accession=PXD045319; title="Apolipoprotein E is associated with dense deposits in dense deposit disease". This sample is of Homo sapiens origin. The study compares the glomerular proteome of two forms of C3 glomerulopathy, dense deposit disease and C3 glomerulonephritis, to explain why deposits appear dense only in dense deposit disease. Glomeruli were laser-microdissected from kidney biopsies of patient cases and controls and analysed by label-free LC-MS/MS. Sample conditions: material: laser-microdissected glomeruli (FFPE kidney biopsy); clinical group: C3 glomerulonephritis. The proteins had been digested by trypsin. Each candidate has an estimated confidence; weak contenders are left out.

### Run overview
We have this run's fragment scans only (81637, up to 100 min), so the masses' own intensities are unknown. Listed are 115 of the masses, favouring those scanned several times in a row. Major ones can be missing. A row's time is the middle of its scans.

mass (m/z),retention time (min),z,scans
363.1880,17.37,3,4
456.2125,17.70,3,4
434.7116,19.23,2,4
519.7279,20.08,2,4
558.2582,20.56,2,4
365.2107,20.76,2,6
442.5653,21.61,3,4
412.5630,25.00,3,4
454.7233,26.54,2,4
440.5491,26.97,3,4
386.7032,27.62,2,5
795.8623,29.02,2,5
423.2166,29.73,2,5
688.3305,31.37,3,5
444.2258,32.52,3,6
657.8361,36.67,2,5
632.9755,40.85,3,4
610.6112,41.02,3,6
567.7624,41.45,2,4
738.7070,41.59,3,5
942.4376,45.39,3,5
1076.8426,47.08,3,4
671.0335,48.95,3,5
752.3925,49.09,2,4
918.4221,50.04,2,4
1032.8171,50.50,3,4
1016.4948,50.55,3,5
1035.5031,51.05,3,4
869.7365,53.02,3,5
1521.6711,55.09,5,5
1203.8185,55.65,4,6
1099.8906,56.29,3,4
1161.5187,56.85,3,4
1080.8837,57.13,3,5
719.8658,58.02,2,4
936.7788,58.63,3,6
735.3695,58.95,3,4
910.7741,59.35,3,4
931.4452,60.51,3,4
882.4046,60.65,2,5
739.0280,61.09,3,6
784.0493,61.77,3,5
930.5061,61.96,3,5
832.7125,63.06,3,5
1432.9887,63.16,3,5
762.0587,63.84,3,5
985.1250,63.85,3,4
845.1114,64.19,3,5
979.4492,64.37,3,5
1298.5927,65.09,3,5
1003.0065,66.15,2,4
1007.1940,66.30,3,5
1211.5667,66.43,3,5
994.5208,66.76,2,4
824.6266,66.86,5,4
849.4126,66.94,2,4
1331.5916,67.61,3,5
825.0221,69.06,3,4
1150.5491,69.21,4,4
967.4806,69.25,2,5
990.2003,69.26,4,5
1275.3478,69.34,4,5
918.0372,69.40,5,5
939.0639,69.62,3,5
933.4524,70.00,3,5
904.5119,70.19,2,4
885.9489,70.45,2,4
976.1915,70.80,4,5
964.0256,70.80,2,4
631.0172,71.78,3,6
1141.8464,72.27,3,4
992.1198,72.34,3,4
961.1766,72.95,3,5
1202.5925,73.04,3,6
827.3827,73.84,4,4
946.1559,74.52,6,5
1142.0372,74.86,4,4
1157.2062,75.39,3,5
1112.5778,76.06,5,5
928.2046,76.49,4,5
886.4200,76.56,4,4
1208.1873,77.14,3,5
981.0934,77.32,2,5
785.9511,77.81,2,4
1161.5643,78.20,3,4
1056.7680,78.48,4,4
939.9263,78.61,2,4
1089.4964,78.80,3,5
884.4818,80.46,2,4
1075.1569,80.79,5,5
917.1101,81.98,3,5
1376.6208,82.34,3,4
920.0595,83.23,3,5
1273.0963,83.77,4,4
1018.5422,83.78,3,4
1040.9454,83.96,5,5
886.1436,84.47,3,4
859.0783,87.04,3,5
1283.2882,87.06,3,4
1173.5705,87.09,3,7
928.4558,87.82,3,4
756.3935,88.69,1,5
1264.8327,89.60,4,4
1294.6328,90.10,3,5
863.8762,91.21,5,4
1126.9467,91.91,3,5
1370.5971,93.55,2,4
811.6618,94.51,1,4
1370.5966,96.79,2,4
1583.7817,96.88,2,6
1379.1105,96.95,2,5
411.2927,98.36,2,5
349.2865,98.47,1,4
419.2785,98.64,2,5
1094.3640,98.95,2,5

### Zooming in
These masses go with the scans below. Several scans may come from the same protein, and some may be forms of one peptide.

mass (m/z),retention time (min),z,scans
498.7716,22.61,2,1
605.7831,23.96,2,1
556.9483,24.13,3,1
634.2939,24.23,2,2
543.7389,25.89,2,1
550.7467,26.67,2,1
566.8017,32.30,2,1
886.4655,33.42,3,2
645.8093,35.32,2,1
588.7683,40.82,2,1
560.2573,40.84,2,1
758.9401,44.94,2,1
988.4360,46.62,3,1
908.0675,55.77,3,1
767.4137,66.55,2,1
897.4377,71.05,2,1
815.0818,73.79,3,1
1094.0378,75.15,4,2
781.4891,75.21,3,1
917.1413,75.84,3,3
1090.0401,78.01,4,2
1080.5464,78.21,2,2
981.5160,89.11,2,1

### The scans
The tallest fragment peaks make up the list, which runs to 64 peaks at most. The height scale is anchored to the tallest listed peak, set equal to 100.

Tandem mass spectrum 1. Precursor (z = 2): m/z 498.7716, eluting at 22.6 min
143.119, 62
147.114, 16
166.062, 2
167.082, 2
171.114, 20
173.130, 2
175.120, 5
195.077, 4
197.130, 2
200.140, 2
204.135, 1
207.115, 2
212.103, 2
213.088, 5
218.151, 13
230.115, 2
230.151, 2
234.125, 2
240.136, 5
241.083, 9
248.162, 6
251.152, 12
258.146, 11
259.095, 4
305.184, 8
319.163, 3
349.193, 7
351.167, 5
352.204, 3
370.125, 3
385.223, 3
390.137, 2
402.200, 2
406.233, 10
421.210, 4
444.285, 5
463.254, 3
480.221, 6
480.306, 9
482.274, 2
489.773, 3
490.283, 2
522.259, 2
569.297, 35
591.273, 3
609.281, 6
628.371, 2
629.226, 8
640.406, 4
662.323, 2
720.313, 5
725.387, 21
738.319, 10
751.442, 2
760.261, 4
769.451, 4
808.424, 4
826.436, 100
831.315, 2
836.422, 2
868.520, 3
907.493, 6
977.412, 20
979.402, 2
Candidates:
  AVTK[Formyl]YTSAK (confidence 90%)
From: Histone H2B type 1-J (H2BC11, P06899) (or a close relative)
Fragment matches:
143.119: a2+
147.114: y1+
171.114: b2+
200.140: y2-H2O+
218.151: y2+
230.151: int(TK[Formyl]-CO)
240.136: int(TK[Formyl]-H2O)
258.146: int(TK[Formyl])
305.184: y3+
406.233: y4+
421.210: int(TK[Formyl]Y)
463.254: y8++
489.773: parent-H2O++
522.259: int(TK[Formyl]YT)
569.297: y5+
725.387: y6+
808.424: y7-H2O+
826.436: y7+
907.493: y8-H2O+

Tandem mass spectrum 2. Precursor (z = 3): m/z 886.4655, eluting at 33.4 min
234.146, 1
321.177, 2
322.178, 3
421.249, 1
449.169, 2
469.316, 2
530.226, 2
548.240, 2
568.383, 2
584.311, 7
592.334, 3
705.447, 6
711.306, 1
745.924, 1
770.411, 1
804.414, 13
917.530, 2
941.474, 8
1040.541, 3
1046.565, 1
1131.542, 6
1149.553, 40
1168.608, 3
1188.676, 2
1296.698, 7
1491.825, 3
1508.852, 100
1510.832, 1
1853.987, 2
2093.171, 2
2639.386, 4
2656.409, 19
Candidates: unknown

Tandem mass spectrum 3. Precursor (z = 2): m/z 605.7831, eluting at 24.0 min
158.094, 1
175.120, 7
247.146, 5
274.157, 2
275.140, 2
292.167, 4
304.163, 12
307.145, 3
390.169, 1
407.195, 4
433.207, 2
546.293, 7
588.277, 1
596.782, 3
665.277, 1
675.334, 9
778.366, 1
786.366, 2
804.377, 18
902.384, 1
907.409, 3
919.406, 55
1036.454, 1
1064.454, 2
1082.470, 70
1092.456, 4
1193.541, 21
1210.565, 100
Candidates:
  KYDEELEER (confidence 99%)
From: Transgelin (TAGLN, Q01995)
Fragment matches:
158.094: y1-NH3+
175.120: y1+
274.157: b2-H2O+
275.140: b2-NH3+
292.167: b2+
304.163: y2+
390.169: b3-NH3+
407.195: b3+
433.207: y3+
546.293: y4+
596.782: parent-H2O++
665.277: b5+
675.334: y5+
778.366: b6+
786.366: y6-H2O+
804.377: y6+
902.384: y7-NH3+
907.409: b7+
919.406: y7+
1036.454: b8+
1064.454: y8-H2O+
1082.470: y8+
1210.565: parent+

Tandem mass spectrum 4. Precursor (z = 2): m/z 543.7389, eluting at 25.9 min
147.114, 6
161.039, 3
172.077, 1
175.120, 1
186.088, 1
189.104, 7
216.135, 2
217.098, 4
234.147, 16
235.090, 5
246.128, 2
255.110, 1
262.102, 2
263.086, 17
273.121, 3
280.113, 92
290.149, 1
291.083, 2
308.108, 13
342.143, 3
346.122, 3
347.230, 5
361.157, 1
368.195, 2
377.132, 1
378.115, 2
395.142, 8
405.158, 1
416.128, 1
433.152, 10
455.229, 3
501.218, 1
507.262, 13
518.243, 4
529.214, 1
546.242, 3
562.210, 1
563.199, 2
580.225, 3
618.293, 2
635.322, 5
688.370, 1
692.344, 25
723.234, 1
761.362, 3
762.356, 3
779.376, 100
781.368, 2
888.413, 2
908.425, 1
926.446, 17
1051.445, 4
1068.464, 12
Candidates:
  C[Carbamidomethyl]FSGQC[Carbamidomethyl]ISK (confidence 99%)
From: Complement component C7 (C7, P10643)
Fragment matches:
147.114: y1+
186.088: int(GQ)
216.135: y2-H2O+
234.147: y2+
255.110: int(SGQ-H2O)
273.121: int(SGQ)
280.113: a2+
308.108: b2+
346.122: int(GQC[Carbamidomethyl])
347.230: y3+
361.157: int(C[Carbamidomethyl]IS)
377.132: b3-H2O+
395.142: b3+
433.152: int(SGQC[Carbamidomethyl])
507.262: y4+
562.210: b5-H2O+
563.199: b5-NH3+
580.225: b5+
618.293: y5-NH3+
635.322: y5+
692.344: y6+
723.234: b6-NH3+
761.362: y7-H2O+
762.356: y7-NH3+
779.376: y7+
926.446: y8+

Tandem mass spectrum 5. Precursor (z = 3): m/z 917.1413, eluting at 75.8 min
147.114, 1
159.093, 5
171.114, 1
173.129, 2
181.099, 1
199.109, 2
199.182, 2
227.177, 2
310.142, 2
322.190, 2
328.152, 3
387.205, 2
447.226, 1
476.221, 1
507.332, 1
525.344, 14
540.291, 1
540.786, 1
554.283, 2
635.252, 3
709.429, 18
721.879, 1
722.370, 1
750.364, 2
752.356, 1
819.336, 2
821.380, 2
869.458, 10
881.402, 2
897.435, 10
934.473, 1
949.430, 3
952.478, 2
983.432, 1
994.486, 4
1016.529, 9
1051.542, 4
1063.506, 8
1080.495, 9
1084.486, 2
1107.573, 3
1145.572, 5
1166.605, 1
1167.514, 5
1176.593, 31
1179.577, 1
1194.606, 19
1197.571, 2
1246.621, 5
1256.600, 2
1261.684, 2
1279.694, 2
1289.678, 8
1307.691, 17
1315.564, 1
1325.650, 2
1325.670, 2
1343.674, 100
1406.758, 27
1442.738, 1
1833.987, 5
Candidates:
  LLEPHC[Carbamidomethyl]FPLSLVPTEFC[Carbamidomethyl]PSPPALK (confidence 99%)
From: Complement component C7 (C7, P10643)
Fragment matches:
147.114: y1+
171.114: int(PT-CO)
181.099: int(PT-H2O)
199.109: int(PT)
199.182: a2+
227.177: b2+
310.142: int(PTE-H2O)
328.152: int(PTE)
525.344: y5+
635.252: int(PTEFC[Carbamidomethyl])
709.429: y7+
721.879: y13++
722.370: a6+
750.364: b6+
752.356: int(PHC[Carbamidomethyl]FPL)
869.458: y8+
897.435: b7+
994.486: b8+
1016.529: y9+
1107.573: b9+
1145.572: y10+
1166.605: a10+
1176.593: b10-H2O+
1194.606: b10+
1246.621: y11+
1279.694: a11+
1289.678: b11-H2O+
1307.691: b11+
1325.670: y12-H2O+
1343.674: y12+
1406.758: b12+
1442.738: y13+

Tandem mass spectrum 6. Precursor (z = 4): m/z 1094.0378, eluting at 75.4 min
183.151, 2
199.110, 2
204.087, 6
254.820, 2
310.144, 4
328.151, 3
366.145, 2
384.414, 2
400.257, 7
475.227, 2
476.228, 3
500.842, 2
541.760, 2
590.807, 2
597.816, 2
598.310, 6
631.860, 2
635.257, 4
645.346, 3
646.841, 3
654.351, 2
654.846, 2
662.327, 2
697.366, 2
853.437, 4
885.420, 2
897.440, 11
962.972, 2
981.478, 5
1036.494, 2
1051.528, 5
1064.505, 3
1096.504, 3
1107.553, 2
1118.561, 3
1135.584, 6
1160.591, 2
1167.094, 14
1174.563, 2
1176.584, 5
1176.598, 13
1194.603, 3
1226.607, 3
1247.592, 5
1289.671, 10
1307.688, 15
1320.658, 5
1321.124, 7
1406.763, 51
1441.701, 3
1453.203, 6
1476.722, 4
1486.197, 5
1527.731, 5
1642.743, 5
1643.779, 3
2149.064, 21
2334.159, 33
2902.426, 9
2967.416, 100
Compared with scan 5, the neutral mass is about 1623.72 Da heavier. Recurring here: scan 5's b7+, b9+, b10+, b11+ and b12+. Moved by the same mass: scan 5's y5+ to 2149.064 (y20+ here), y12+ to 2967.416 (y27+ here).
Candidates:
  LLEPHC[Carbamidomethyl]FPLSLVPTEFC[Carbamidomethyl]PSPPALKDGFVQDEGTM[Oxidation]FPVGK (confidence 90%)
From: Complement component C7 (C7, P10643)
Fragment matches:
199.110: int(PT)
310.144: int(PTE-H2O)
328.151: int(PTE)
400.257: y4+
597.816: b10++
635.257: int(PTEFC[Carbamidomethyl])
645.346: b11-H2O++
654.351: b11++
662.327: y12++
897.440: b7+
981.478: y9+
1096.504: y10+
1107.553: b9+
1118.561: y21++
1167.094: y22++
1174.563: b31+++
1176.584: b10-H2O+
1194.603: b10+
1289.671: b11-H2O+
1307.688: b11+
1320.658: y24++
1406.763: b12+
1527.731: y14+
1642.743: y15+
2149.064: y20+
2967.416: y27+

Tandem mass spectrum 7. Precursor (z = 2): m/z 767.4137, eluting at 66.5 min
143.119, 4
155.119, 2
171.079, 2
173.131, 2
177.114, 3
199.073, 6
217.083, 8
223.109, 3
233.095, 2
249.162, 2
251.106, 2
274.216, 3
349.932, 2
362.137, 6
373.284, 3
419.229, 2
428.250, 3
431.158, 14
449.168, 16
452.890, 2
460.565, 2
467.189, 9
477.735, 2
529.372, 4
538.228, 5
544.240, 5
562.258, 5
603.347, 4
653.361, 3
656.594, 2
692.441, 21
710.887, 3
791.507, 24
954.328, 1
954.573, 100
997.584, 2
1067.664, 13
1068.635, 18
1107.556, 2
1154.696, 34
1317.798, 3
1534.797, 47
Candidates:
  ESYSIYVYKVLK[Acetyl] (confidence 65%)
  ESYSIYVYK[Acetyl]VLK (confidence 25%)
Too few site-determining ions to place the modification firmly.
From: Histone H2B type 1-J (H2BC11, P06899) (or a close relative)
Fragment matches, taking the likeliest candidate:
143.119: imm K(ac)
199.073: b2-H2O+
217.083: b2+
223.109: int(SY-CO)
233.095: int(SY-H2O)
251.106: int(SY)
362.137: b3-H2O+
449.168: b4-H2O+
529.372: y4+
562.258: b5-H2O+
692.441: y5+
791.507: y6+
954.573: y7+
1067.664: y8+
1154.696: y9+

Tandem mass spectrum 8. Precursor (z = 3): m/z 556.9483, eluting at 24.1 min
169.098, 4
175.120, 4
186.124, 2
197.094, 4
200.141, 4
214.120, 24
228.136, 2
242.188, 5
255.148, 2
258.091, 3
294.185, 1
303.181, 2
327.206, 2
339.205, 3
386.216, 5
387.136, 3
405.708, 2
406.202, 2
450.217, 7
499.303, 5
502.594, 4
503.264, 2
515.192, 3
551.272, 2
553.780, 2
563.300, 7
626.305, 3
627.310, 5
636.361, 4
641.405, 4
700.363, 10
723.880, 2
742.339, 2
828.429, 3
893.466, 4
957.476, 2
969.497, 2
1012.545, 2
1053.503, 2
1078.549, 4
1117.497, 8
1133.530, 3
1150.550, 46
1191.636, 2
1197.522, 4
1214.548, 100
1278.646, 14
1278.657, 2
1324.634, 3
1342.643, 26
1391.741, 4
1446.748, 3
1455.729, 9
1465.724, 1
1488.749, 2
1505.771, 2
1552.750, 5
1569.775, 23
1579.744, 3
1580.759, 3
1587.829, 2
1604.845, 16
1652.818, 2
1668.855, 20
Candidates:
  AAAGGGGGGAAAAGRAYSFK with an M+1 precursor (confidence 40%)
  other (confidence 60%)
From: Ras-related protein Rab-21 (RAB21, Q9UL25), if the peptide is right
Fragment matches:
186.124: a3+
214.120: b3+
294.185: y2+
386.216: y6++
406.202: y7-NH3++
553.780: b16-H2O++
828.429: y7+
1053.503: b15+
1579.744: y19-NH3+
1580.759: y19-NH3+ 13C

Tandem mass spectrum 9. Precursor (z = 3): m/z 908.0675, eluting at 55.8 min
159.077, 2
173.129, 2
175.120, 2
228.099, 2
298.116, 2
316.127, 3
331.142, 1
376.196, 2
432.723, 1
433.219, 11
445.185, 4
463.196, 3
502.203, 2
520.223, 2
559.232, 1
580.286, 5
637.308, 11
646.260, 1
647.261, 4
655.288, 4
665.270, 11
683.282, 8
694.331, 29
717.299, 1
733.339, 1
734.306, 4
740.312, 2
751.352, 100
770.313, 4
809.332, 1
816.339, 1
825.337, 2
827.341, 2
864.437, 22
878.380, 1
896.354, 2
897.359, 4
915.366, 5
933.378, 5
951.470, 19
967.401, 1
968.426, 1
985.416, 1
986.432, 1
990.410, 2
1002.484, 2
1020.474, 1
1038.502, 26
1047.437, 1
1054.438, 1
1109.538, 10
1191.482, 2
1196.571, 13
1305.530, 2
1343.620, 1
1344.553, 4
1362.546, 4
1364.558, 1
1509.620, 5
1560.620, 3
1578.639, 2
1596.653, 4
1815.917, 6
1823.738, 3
Candidates:
  HHEAASWADSSRHSQVGQEQ[Deamidated]SSGSR (confidence 30%)
  HHEAASWADSSRHSQVGQ[Deamidated]EQSSGSR (confidence 10%)
  HHEAASWADSSRHSQ[Deamidated]VGQEQSSGSR (confidence 10%)
  other (confidence 50%)
From: Filaggrin (FLG, P20930), a common contaminant, if the peptide is right
Fragment matches, taking the likeliest candidate:
175.120: y1+
734.306: y7-NH3+
986.432: b18++

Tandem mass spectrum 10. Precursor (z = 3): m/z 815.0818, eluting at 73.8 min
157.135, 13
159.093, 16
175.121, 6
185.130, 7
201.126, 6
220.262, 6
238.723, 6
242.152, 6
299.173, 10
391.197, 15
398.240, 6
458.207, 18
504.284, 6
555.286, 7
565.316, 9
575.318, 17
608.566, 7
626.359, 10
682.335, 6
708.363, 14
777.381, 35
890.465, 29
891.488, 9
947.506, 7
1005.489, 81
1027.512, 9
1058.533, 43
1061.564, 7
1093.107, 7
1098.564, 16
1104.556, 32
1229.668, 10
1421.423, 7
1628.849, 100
Candidates:
  AINVDLQSDAALQVDISDALSER (confidence 99%)
From: Sorting nexin-6 (SNX6, Q9UNH7)
Fragment matches:
157.135: a2+
175.121: y1+
185.130: b2+
201.126: int(IS)
242.152: int(LQ)
299.173: b3+
391.197: y3+
398.240: b4+
504.284: y4+
575.318: y5+
626.359: b6+
777.381: y7+
890.465: y8+
1005.489: y9+
1027.512: b10+
1098.564: b11+
1104.556: y10+

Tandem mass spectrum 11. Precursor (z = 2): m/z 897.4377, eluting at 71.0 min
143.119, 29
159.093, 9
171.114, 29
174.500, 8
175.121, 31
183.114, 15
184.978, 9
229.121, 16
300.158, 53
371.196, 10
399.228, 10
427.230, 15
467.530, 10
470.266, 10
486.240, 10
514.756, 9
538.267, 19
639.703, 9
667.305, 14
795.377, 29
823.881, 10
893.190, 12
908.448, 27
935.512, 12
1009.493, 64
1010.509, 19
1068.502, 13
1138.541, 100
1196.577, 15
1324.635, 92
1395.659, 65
Candidates:
  AVEVAWETLQEEFSR (confidence 99%)
From: Dynamin-like GTPase OPA1, mitochondrial (OPA1, O60313)
Fragment matches:
143.119: a2+
159.093: imm W
171.114: b2+
175.121: y1+
229.121: int(VE)
300.158: b3+
371.196: int(LQE)
399.228: b4+
470.266: b5+
486.240: int(EVAW)
538.267: y4+
667.305: y5+
795.377: y6+
908.448: y7+
1009.493: y8+
1138.541: y9+
1324.635: y10+
1395.659: y11+

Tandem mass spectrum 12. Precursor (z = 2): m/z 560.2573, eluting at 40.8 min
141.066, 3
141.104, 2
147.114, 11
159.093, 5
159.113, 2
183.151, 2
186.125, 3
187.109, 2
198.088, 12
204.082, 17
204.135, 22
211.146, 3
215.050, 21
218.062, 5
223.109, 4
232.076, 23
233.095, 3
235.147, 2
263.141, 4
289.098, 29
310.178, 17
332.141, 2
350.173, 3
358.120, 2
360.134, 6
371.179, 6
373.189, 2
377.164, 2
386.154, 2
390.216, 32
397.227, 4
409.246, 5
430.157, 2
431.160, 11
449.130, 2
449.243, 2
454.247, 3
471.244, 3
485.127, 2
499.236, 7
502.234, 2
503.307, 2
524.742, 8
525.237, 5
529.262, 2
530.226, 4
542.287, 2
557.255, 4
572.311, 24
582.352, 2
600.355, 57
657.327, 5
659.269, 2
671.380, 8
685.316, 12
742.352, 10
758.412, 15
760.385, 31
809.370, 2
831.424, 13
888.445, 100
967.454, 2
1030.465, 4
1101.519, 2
Candidates:
  AC[Carbamidomethyl]GAC[Carbamidomethyl]PLWGK (confidence 99%)
From: Complement component C7 (C7, P10643)
Fragment matches:
147.114: y1+
159.093: imm W
183.151: int(PL-CO)
186.125: y2-H2O+
187.109: y2-NH3+
204.082: a2+
204.135: y2+
211.146: int(PL)
218.062: int(C[Carbamidomethyl]G)
232.076: b2+
289.098: b3+
332.141: a4+
360.134: b4+
371.179: int(C[Carbamidomethyl]PL)
373.189: y3-NH3+
386.154: int(GAC[Carbamidomethyl]P)
390.216: y3+
397.227: int(PLW)
449.130: int(C[Carbamidomethyl]GAC[Carbamidomethyl])
454.247: int(PLWG)
524.742: y9++
557.255: int(C[Carbamidomethyl]PLW)
600.355: y5+
760.385: y6+
831.424: y7+
888.445: y8+

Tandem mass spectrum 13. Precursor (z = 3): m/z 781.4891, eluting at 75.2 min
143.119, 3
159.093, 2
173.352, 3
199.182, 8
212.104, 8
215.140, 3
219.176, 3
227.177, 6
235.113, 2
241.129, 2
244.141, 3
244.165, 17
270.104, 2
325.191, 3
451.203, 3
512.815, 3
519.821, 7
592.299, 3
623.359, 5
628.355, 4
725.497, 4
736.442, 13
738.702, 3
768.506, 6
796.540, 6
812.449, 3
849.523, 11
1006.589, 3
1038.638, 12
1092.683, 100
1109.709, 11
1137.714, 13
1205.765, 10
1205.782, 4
Candidates:
  LLGKVTIAQGGVLPNIQAVLLPK (confidence 90%)
From: Histone H2A.J (H2AJ, Q9BTM1) (or a close relative)
Fragment matches:
199.182: a2+
212.104: int(PN)
215.140: int(TI)
227.177: b2+
244.165: y2+
325.191: int(LPN)
519.821: b11++
623.359: int(PNIQAV)
725.497: b7+
768.506: y7+
796.540: b8+
1038.638: b11+
1092.683: y10+
1109.709: a12+
1137.714: b12+
1205.765: y11+

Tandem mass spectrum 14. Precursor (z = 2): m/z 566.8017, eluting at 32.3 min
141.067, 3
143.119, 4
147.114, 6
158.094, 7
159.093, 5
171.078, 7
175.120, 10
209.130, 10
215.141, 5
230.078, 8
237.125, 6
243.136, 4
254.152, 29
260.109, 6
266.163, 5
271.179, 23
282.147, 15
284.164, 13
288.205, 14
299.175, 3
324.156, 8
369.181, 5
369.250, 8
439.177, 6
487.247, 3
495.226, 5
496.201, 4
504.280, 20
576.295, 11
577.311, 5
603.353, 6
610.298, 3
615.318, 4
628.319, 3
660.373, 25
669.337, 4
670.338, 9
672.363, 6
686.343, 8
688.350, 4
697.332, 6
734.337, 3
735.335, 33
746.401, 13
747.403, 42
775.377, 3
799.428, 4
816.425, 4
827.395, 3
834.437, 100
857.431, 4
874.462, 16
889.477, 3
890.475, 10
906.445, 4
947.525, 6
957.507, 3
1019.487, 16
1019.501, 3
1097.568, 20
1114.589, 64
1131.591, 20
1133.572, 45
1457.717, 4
Candidates:
  [Carbamidomethyl]-QLSSGVSEIR (confidence 85%)
  other (confidence 15%)
From: Heat shock protein beta-1 (HSPB1, P04792)
Fragment matches:
158.094: a1+
175.120: y1+
271.179: a2+
282.147: b2-NH3+
288.205: y2+
299.175: b2+
369.181: b3-NH3+
487.247: y4-NH3+
504.280: y4+
603.353: y5+
660.373: y6+
747.403: y7+
816.425: y8-H2O+
827.395: b8-H2O+
834.437: y8+
947.525: y9+

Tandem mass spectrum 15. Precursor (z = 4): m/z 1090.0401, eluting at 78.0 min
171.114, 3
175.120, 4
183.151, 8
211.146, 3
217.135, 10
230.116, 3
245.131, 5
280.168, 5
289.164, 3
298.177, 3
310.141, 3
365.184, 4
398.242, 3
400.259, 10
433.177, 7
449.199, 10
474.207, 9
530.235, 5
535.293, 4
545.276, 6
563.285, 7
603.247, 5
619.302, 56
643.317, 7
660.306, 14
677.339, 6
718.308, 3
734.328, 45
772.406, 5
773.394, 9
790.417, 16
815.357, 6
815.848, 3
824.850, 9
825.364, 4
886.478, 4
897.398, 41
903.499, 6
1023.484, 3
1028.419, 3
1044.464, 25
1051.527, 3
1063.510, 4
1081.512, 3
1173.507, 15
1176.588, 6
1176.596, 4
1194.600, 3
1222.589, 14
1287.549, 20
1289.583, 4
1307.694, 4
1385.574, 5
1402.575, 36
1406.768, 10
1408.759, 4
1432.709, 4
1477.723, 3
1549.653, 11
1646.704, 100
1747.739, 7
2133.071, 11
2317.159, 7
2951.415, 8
Compared with scan 6, the neutral mass is about 15.99 Da lighter. Shared peaks include that scan's b10+, b11+, b12+ and y4+. Moved by the same mass: scan 6's y20+ to 2133.071, y27+ to 2951.415.
Candidates:
  LLEPHC[Carbamidomethyl]FPLSLVPTEFC[Carbamidomethyl]PSPPALKDGFVQDEGTMFPVGK (confidence 60%)
  other (confidence 40%)
From: Complement component C7 (C7, P10643), if the peptide is right
Fragment matches:
400.259: y4+
545.276: b9-H2O++
1176.588: b10-H2O+
1194.600: b10+
1307.694: b11+
1406.768: b12+
2133.071: y20+
2317.159: y22+
2951.415: y27+
Looks chimeric with: TAGYGINILGM[Oxidation]DPLSTPFDNEFYNGLC[Carbamidomethyl]NR (3+), giving y1+ 175.120, b3+ 230.116, y2+ 289.164, b6+ 563.285, y5+ 619.302, b8+ 790.417, b9+ 903.499, b12+ 1222.589

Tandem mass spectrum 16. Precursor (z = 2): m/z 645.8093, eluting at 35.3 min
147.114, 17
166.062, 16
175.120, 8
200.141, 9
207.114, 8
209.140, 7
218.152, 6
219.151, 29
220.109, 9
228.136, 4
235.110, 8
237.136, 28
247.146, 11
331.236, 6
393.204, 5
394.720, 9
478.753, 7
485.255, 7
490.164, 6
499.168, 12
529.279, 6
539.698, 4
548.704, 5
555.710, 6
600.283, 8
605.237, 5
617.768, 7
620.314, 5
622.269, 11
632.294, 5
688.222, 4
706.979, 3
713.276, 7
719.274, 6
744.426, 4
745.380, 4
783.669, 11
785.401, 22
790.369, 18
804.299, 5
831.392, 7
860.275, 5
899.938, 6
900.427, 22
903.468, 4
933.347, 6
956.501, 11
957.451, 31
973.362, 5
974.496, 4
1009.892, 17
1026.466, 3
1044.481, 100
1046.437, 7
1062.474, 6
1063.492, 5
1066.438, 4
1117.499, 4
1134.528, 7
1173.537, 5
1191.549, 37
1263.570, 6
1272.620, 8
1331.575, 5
Candidates:
  VFSGDGKDFYR (confidence 99%)
From: Complement component C7 (C7, P10643)
Fragment matches:
175.120: y1+
207.114: int(FS-CO)
219.151: a2+
235.110: int(FS)
247.146: b2+
393.204: y6++
485.255: y3+
600.283: y4+
785.401: y6+
900.427: y7+
957.451: y8+
1026.466: y9-H2O+
1044.481: y9+
1173.537: y10-H2O+
1191.549: y10+

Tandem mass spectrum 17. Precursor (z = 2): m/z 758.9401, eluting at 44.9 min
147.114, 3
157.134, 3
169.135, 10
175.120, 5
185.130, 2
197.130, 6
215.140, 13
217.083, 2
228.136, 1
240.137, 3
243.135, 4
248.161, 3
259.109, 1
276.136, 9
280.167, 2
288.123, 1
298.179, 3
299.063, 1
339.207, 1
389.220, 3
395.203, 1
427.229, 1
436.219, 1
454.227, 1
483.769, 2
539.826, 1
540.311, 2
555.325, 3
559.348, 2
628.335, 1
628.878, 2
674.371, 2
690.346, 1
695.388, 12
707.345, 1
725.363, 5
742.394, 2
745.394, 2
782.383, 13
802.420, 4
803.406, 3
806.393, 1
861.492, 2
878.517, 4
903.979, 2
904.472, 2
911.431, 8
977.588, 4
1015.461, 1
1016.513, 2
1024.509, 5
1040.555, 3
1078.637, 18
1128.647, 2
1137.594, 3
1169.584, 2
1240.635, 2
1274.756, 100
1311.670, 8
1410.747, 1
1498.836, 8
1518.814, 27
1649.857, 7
Candidates:
  EIPVTVYRPTLTK (confidence 99%)
From: a variant or close relative of Periostin (POSTN, Q15063)
Fragment matches:
147.114: y1+
169.135: int(PV-CO)
197.130: int(PV)
215.140: a2+
243.135: b2+
248.161: y2+
280.167: int(PVT-H2O)
298.179: int(PVT)
539.826: y9++
540.311: b5+
559.348: y5+
628.878: y11-H2O++
861.492: y7-NH3+
878.517: y7+
977.588: y8+
1078.637: y9+
1274.756: y11+

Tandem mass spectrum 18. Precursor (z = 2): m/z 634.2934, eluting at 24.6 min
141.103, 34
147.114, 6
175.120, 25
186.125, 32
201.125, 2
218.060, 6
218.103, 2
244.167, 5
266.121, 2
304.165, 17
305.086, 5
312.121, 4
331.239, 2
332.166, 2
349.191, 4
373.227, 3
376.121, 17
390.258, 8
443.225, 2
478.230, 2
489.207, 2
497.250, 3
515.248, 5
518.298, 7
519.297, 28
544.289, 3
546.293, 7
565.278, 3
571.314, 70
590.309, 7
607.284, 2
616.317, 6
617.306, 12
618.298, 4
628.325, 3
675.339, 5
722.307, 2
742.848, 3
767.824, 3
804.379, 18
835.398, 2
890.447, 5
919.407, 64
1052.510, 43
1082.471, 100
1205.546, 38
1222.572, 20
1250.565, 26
Relative to scan 3, the neutral mass is about 57.02 Da heavier. Shared peaks include scan 3's y1+, y2+, y4+, y5+, y6+, y7+ and y8+. Moved by the same mass: that scan's b2+ to 349.191, b5+ to 722.307, b6+ to 835.398.
Candidates:
  K[Carbamidomethyl]YDEELEER (confidence 70%)
  [Carbamidomethyl]-KYDEELEER (confidence 20%)
Too few site-determining ions to place the modification firmly.
From: Transgelin (TAGLN, Q01995)
Fragment matches, taking the likeliest candidate:
175.120: y1+
304.165: y2+
332.166: b2-NH3+
349.191: b2+
546.293: y4+
675.339: y5+
722.307: b5+
804.379: y6+
835.398: b6+
919.407: y7+
1082.471: y8+

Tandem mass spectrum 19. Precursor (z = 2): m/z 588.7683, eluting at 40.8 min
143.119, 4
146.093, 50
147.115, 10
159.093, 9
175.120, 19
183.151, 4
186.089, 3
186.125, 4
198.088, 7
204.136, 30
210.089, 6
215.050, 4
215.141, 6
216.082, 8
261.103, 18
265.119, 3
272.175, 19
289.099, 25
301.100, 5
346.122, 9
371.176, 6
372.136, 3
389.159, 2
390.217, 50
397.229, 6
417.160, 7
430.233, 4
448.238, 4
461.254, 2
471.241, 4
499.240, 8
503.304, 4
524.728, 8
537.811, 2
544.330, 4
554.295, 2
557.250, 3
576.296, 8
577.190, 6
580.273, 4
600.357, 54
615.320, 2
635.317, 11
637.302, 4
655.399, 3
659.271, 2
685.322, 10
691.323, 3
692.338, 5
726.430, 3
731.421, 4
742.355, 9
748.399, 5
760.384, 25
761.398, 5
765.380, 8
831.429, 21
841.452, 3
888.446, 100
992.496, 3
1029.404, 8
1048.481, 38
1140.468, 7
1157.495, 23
Against scan 12, the neutral mass is about 57.02 Da heavier. Recurring here: that scan's y1+, y2+, y3+, y5+, y6+, y7+ and y8+. Moved by the same mass: scan 12's b2+ to 289.099, b3+ to 346.122, b4+ to 417.160.
Candidates:
  [Carbamidomethyl]-AC[Carbamidomethyl]GAC[Carbamidomethyl]PLWGK (confidence 90%)
From: Complement component C7 (C7, P10643)
Fragment matches:
147.115: y1+
159.093: imm W
186.125: y2-H2O+
204.136: y2+
261.103: a2+
289.099: b2+
346.122: b3+
371.176: int(C[Carbamidomethyl]PL)
390.217: y3+
397.229: int(PLW)
417.160: b4+
503.304: y4+
577.190: b5+
600.357: y5+
760.384: y6+
831.429: y7+
888.446: y8+
1048.481: y9+

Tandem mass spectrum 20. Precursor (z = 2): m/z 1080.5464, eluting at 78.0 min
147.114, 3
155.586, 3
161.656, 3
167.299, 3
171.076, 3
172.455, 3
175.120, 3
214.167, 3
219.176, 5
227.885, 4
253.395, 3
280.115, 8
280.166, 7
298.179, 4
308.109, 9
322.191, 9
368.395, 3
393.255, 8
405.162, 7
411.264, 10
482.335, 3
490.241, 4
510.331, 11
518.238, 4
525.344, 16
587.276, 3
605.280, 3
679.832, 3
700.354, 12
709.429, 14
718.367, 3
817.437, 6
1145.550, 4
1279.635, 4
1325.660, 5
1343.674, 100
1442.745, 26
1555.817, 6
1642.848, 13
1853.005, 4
Against scan 5, this peptide measures about 589.32 Da lighter. Recurring here: that scan's y1+, y5+, y7+, y12+ and y13+. Moved by the same mass: scan 5's b7+ to 308.109 (b2+ here), b8+ to 405.162 (b3+ here), b10+ to 605.280 (b5+ here), b11+ to 718.367 (b6+ here), b12+ to 817.437 (b7+ here).
Candidates:
  C[Carbamidomethyl]FPLSLVPTEFC[Carbamidomethyl]PSPPALK (confidence 99%)
From: Complement component C7 (C7, P10643)
Fragment matches:
147.114: y1+
280.115: a2+
280.166: int(PLS-H2O)
298.179: int(PLS)
308.109: b2+
405.162: b3+
411.264: y4-NH3+
510.331: int(PLSLV)
525.344: y5+
587.276: b5-H2O+
605.280: b5+
700.354: b6-H2O+
709.429: y7+
718.367: b6+
817.437: b7+
1325.660: y12-H2O+
1343.674: y12+
1442.745: y13+
1555.817: y14+
1642.848: y15+
1853.005: y17+

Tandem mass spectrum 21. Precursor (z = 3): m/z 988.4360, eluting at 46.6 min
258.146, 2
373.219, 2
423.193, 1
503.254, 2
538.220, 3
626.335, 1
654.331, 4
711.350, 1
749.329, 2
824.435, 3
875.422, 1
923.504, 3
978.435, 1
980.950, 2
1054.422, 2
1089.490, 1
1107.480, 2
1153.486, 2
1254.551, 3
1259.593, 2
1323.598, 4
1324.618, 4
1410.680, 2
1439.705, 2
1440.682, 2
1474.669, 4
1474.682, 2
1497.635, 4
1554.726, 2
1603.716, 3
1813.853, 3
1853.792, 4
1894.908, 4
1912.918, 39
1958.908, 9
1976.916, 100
Candidates:
  SVAVYGQYGGQPC[Carbamidomethyl]VGN[Deamidated]AFETQSC[Carbamidomethyl]EPTR (confidence 40%)
  other (confidence 60%)
From: Complement component C7 (C7, P10643), if the peptide is right
Fragment matches:
258.146: b3+
373.219: y3+
749.329: y6+
978.435: y8+
1107.480: y9+
1254.551: y10+
1497.635: y13+
1853.792: y16+

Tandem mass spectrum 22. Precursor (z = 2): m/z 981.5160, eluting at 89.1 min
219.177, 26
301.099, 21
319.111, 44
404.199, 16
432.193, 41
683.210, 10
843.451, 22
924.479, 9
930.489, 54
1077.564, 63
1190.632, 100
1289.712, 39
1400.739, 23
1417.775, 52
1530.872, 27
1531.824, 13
Candidates:
  C[Carbamidomethyl]SALLQVIFSPLEEEVK (confidence 99%)
From: Guanylate-binding protein 1 (GBP1, P32455) (or a close relative)
Fragment matches:
301.099: b3-H2O+
319.111: b3+
404.199: a4+
432.193: b4+
843.451: y7+
930.489: y8+
1077.564: y9+
1190.632: y10+
1289.712: y11+
1400.739: y12-NH3+
1417.775: y12+
1530.872: y13+

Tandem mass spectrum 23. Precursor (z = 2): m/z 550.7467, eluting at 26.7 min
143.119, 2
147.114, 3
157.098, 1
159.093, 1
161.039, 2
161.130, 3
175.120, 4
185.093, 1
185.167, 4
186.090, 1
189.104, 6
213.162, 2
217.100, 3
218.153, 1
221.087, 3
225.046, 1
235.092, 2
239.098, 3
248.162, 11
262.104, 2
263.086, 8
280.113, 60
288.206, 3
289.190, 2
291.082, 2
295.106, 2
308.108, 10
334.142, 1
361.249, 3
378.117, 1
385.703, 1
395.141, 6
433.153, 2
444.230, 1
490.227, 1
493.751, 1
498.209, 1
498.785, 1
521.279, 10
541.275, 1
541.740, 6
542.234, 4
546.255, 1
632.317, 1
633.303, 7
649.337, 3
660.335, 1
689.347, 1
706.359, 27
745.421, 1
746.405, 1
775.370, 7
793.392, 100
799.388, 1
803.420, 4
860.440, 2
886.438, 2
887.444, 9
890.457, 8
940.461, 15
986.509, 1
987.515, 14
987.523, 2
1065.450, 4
Compared with scan 4, this peptide measures about 14.02 Da heavier. The peaks in common include scan 4's b2+, b3+ and y1+. Moved by the same mass: that scan's y4+ to 521.279, y5+ to 649.337, y6+ to 706.359, y7+ to 793.392, y8+ to 940.461.
Candidates:
  C[Carbamidomethyl]FSGQC[Propionamide]ISK (confidence 70%)
  other (confidence 30%)
From: Complement component C7 (C7, P10643), if the peptide is right
Fragment matches:
147.114: y1+
186.090: int(GQ)
280.113: a2+
308.108: b2+
395.141: b3+
521.279: y4+
541.740: parent-H2O++
542.234: parent-NH3++
632.317: y5-NH3+
649.337: y5+
706.359: y6+
793.392: y7+
940.461: y8+

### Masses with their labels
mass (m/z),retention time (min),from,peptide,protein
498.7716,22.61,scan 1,AVTK[Formyl]YTSAK,H2BC11 (or a close relative)
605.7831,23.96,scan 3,KYDEELEER,TAGLN
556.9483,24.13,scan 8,AAAGGGGGGAAAAGRAYSFK with an M+1 precursor (only a guess),"RAB21, if the peptide is right"
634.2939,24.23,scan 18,K[Carbamidomethyl]YDEELEER (site uncertain),TAGLN
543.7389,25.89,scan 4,C[Carbamidomethyl]FSGQC[Carbamidomethyl]ISK,C7
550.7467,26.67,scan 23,C[Carbamidomethyl]FSGQC[Propionamide]ISK (uncertain),"C7, if the peptide is right"
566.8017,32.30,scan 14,[Carbamidomethyl]-QLSSGVSEIR,HSPB1
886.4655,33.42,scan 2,not assigned,-
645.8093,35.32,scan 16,VFSGDGKDFYR,C7
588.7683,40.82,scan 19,[Carbamidomethyl]-AC[Carbamidomethyl]GAC[Carbamidomethyl]PLWGK,C7
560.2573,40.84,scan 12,AC[Carbamidomethyl]GAC[Carbamidomethyl]PLWGK,C7
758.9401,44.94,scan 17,EIPVTVYRPTLTK,a variant or close relative of POSTN
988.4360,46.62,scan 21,SVAVYGQYGGQPC[Carbamidomethyl]VGN[Deamidated]AFETQSC[Carbamidomethyl]EPTR (only a guess),"C7, if the peptide is right"
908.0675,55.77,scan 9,HHEAASWADSSRHSQVGQEQ[Deamidated]SSGSR (only a guess),"FLG, a contaminant, if the peptide is right"
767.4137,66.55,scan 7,ESYSIYVYKVLK[Acetyl] (site uncertain),H2BC11 (or a close relative)
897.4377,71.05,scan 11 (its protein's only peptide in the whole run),AVEVAWETLQEEFSR,OPA1 (rests on one peptide)
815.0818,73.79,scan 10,AINVDLQSDAALQVDISDALSER,SNX6
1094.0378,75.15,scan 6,LLEPHC[Carbamidomethyl]FPLSLVPTEFC[Carbamidomethyl]PSPPALKDGFVQDEGTM[Oxidation]FPVGK,C7
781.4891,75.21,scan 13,LLGKVTIAQGGVLPNIQAVLLPK,H2AJ (or a close relative)
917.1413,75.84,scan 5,LLEPHC[Carbamidomethyl]FPLSLVPTEFC[Carbamidomethyl]PSPPALK,C7
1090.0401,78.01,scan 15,LLEPHC[Carbamidomethyl]FPLSLVPTEFC[Carbamidomethyl]PSPPALKDGFVQDEGTMFPVGK (uncertain),"C7, if the peptide is right"
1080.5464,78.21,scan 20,C[Carbamidomethyl]FPLSLVPTEFC[Carbamidomethyl]PSPPALK,C7
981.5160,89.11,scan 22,C[Carbamidomethyl]SALLQVIFSPLEEEVK,GBP1 (or a close relative)

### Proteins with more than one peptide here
- Scans 1 and 7: 2 peptides of Histone H2B type 1-J (H2BC11, P06899). These scans cover residues 36-47 and 118-126 of its 126 residues. Each could also come from a close relative.
- Scans 4, 5, 6, 12, 16, 19 and 20: 6 peptides of Complement component C7 (C7, P10643). These scans cover residues 91-99, 168-178, 555-593 and 772-781 of its 843 residues. Scans 15, 21 and 23 may belong here too.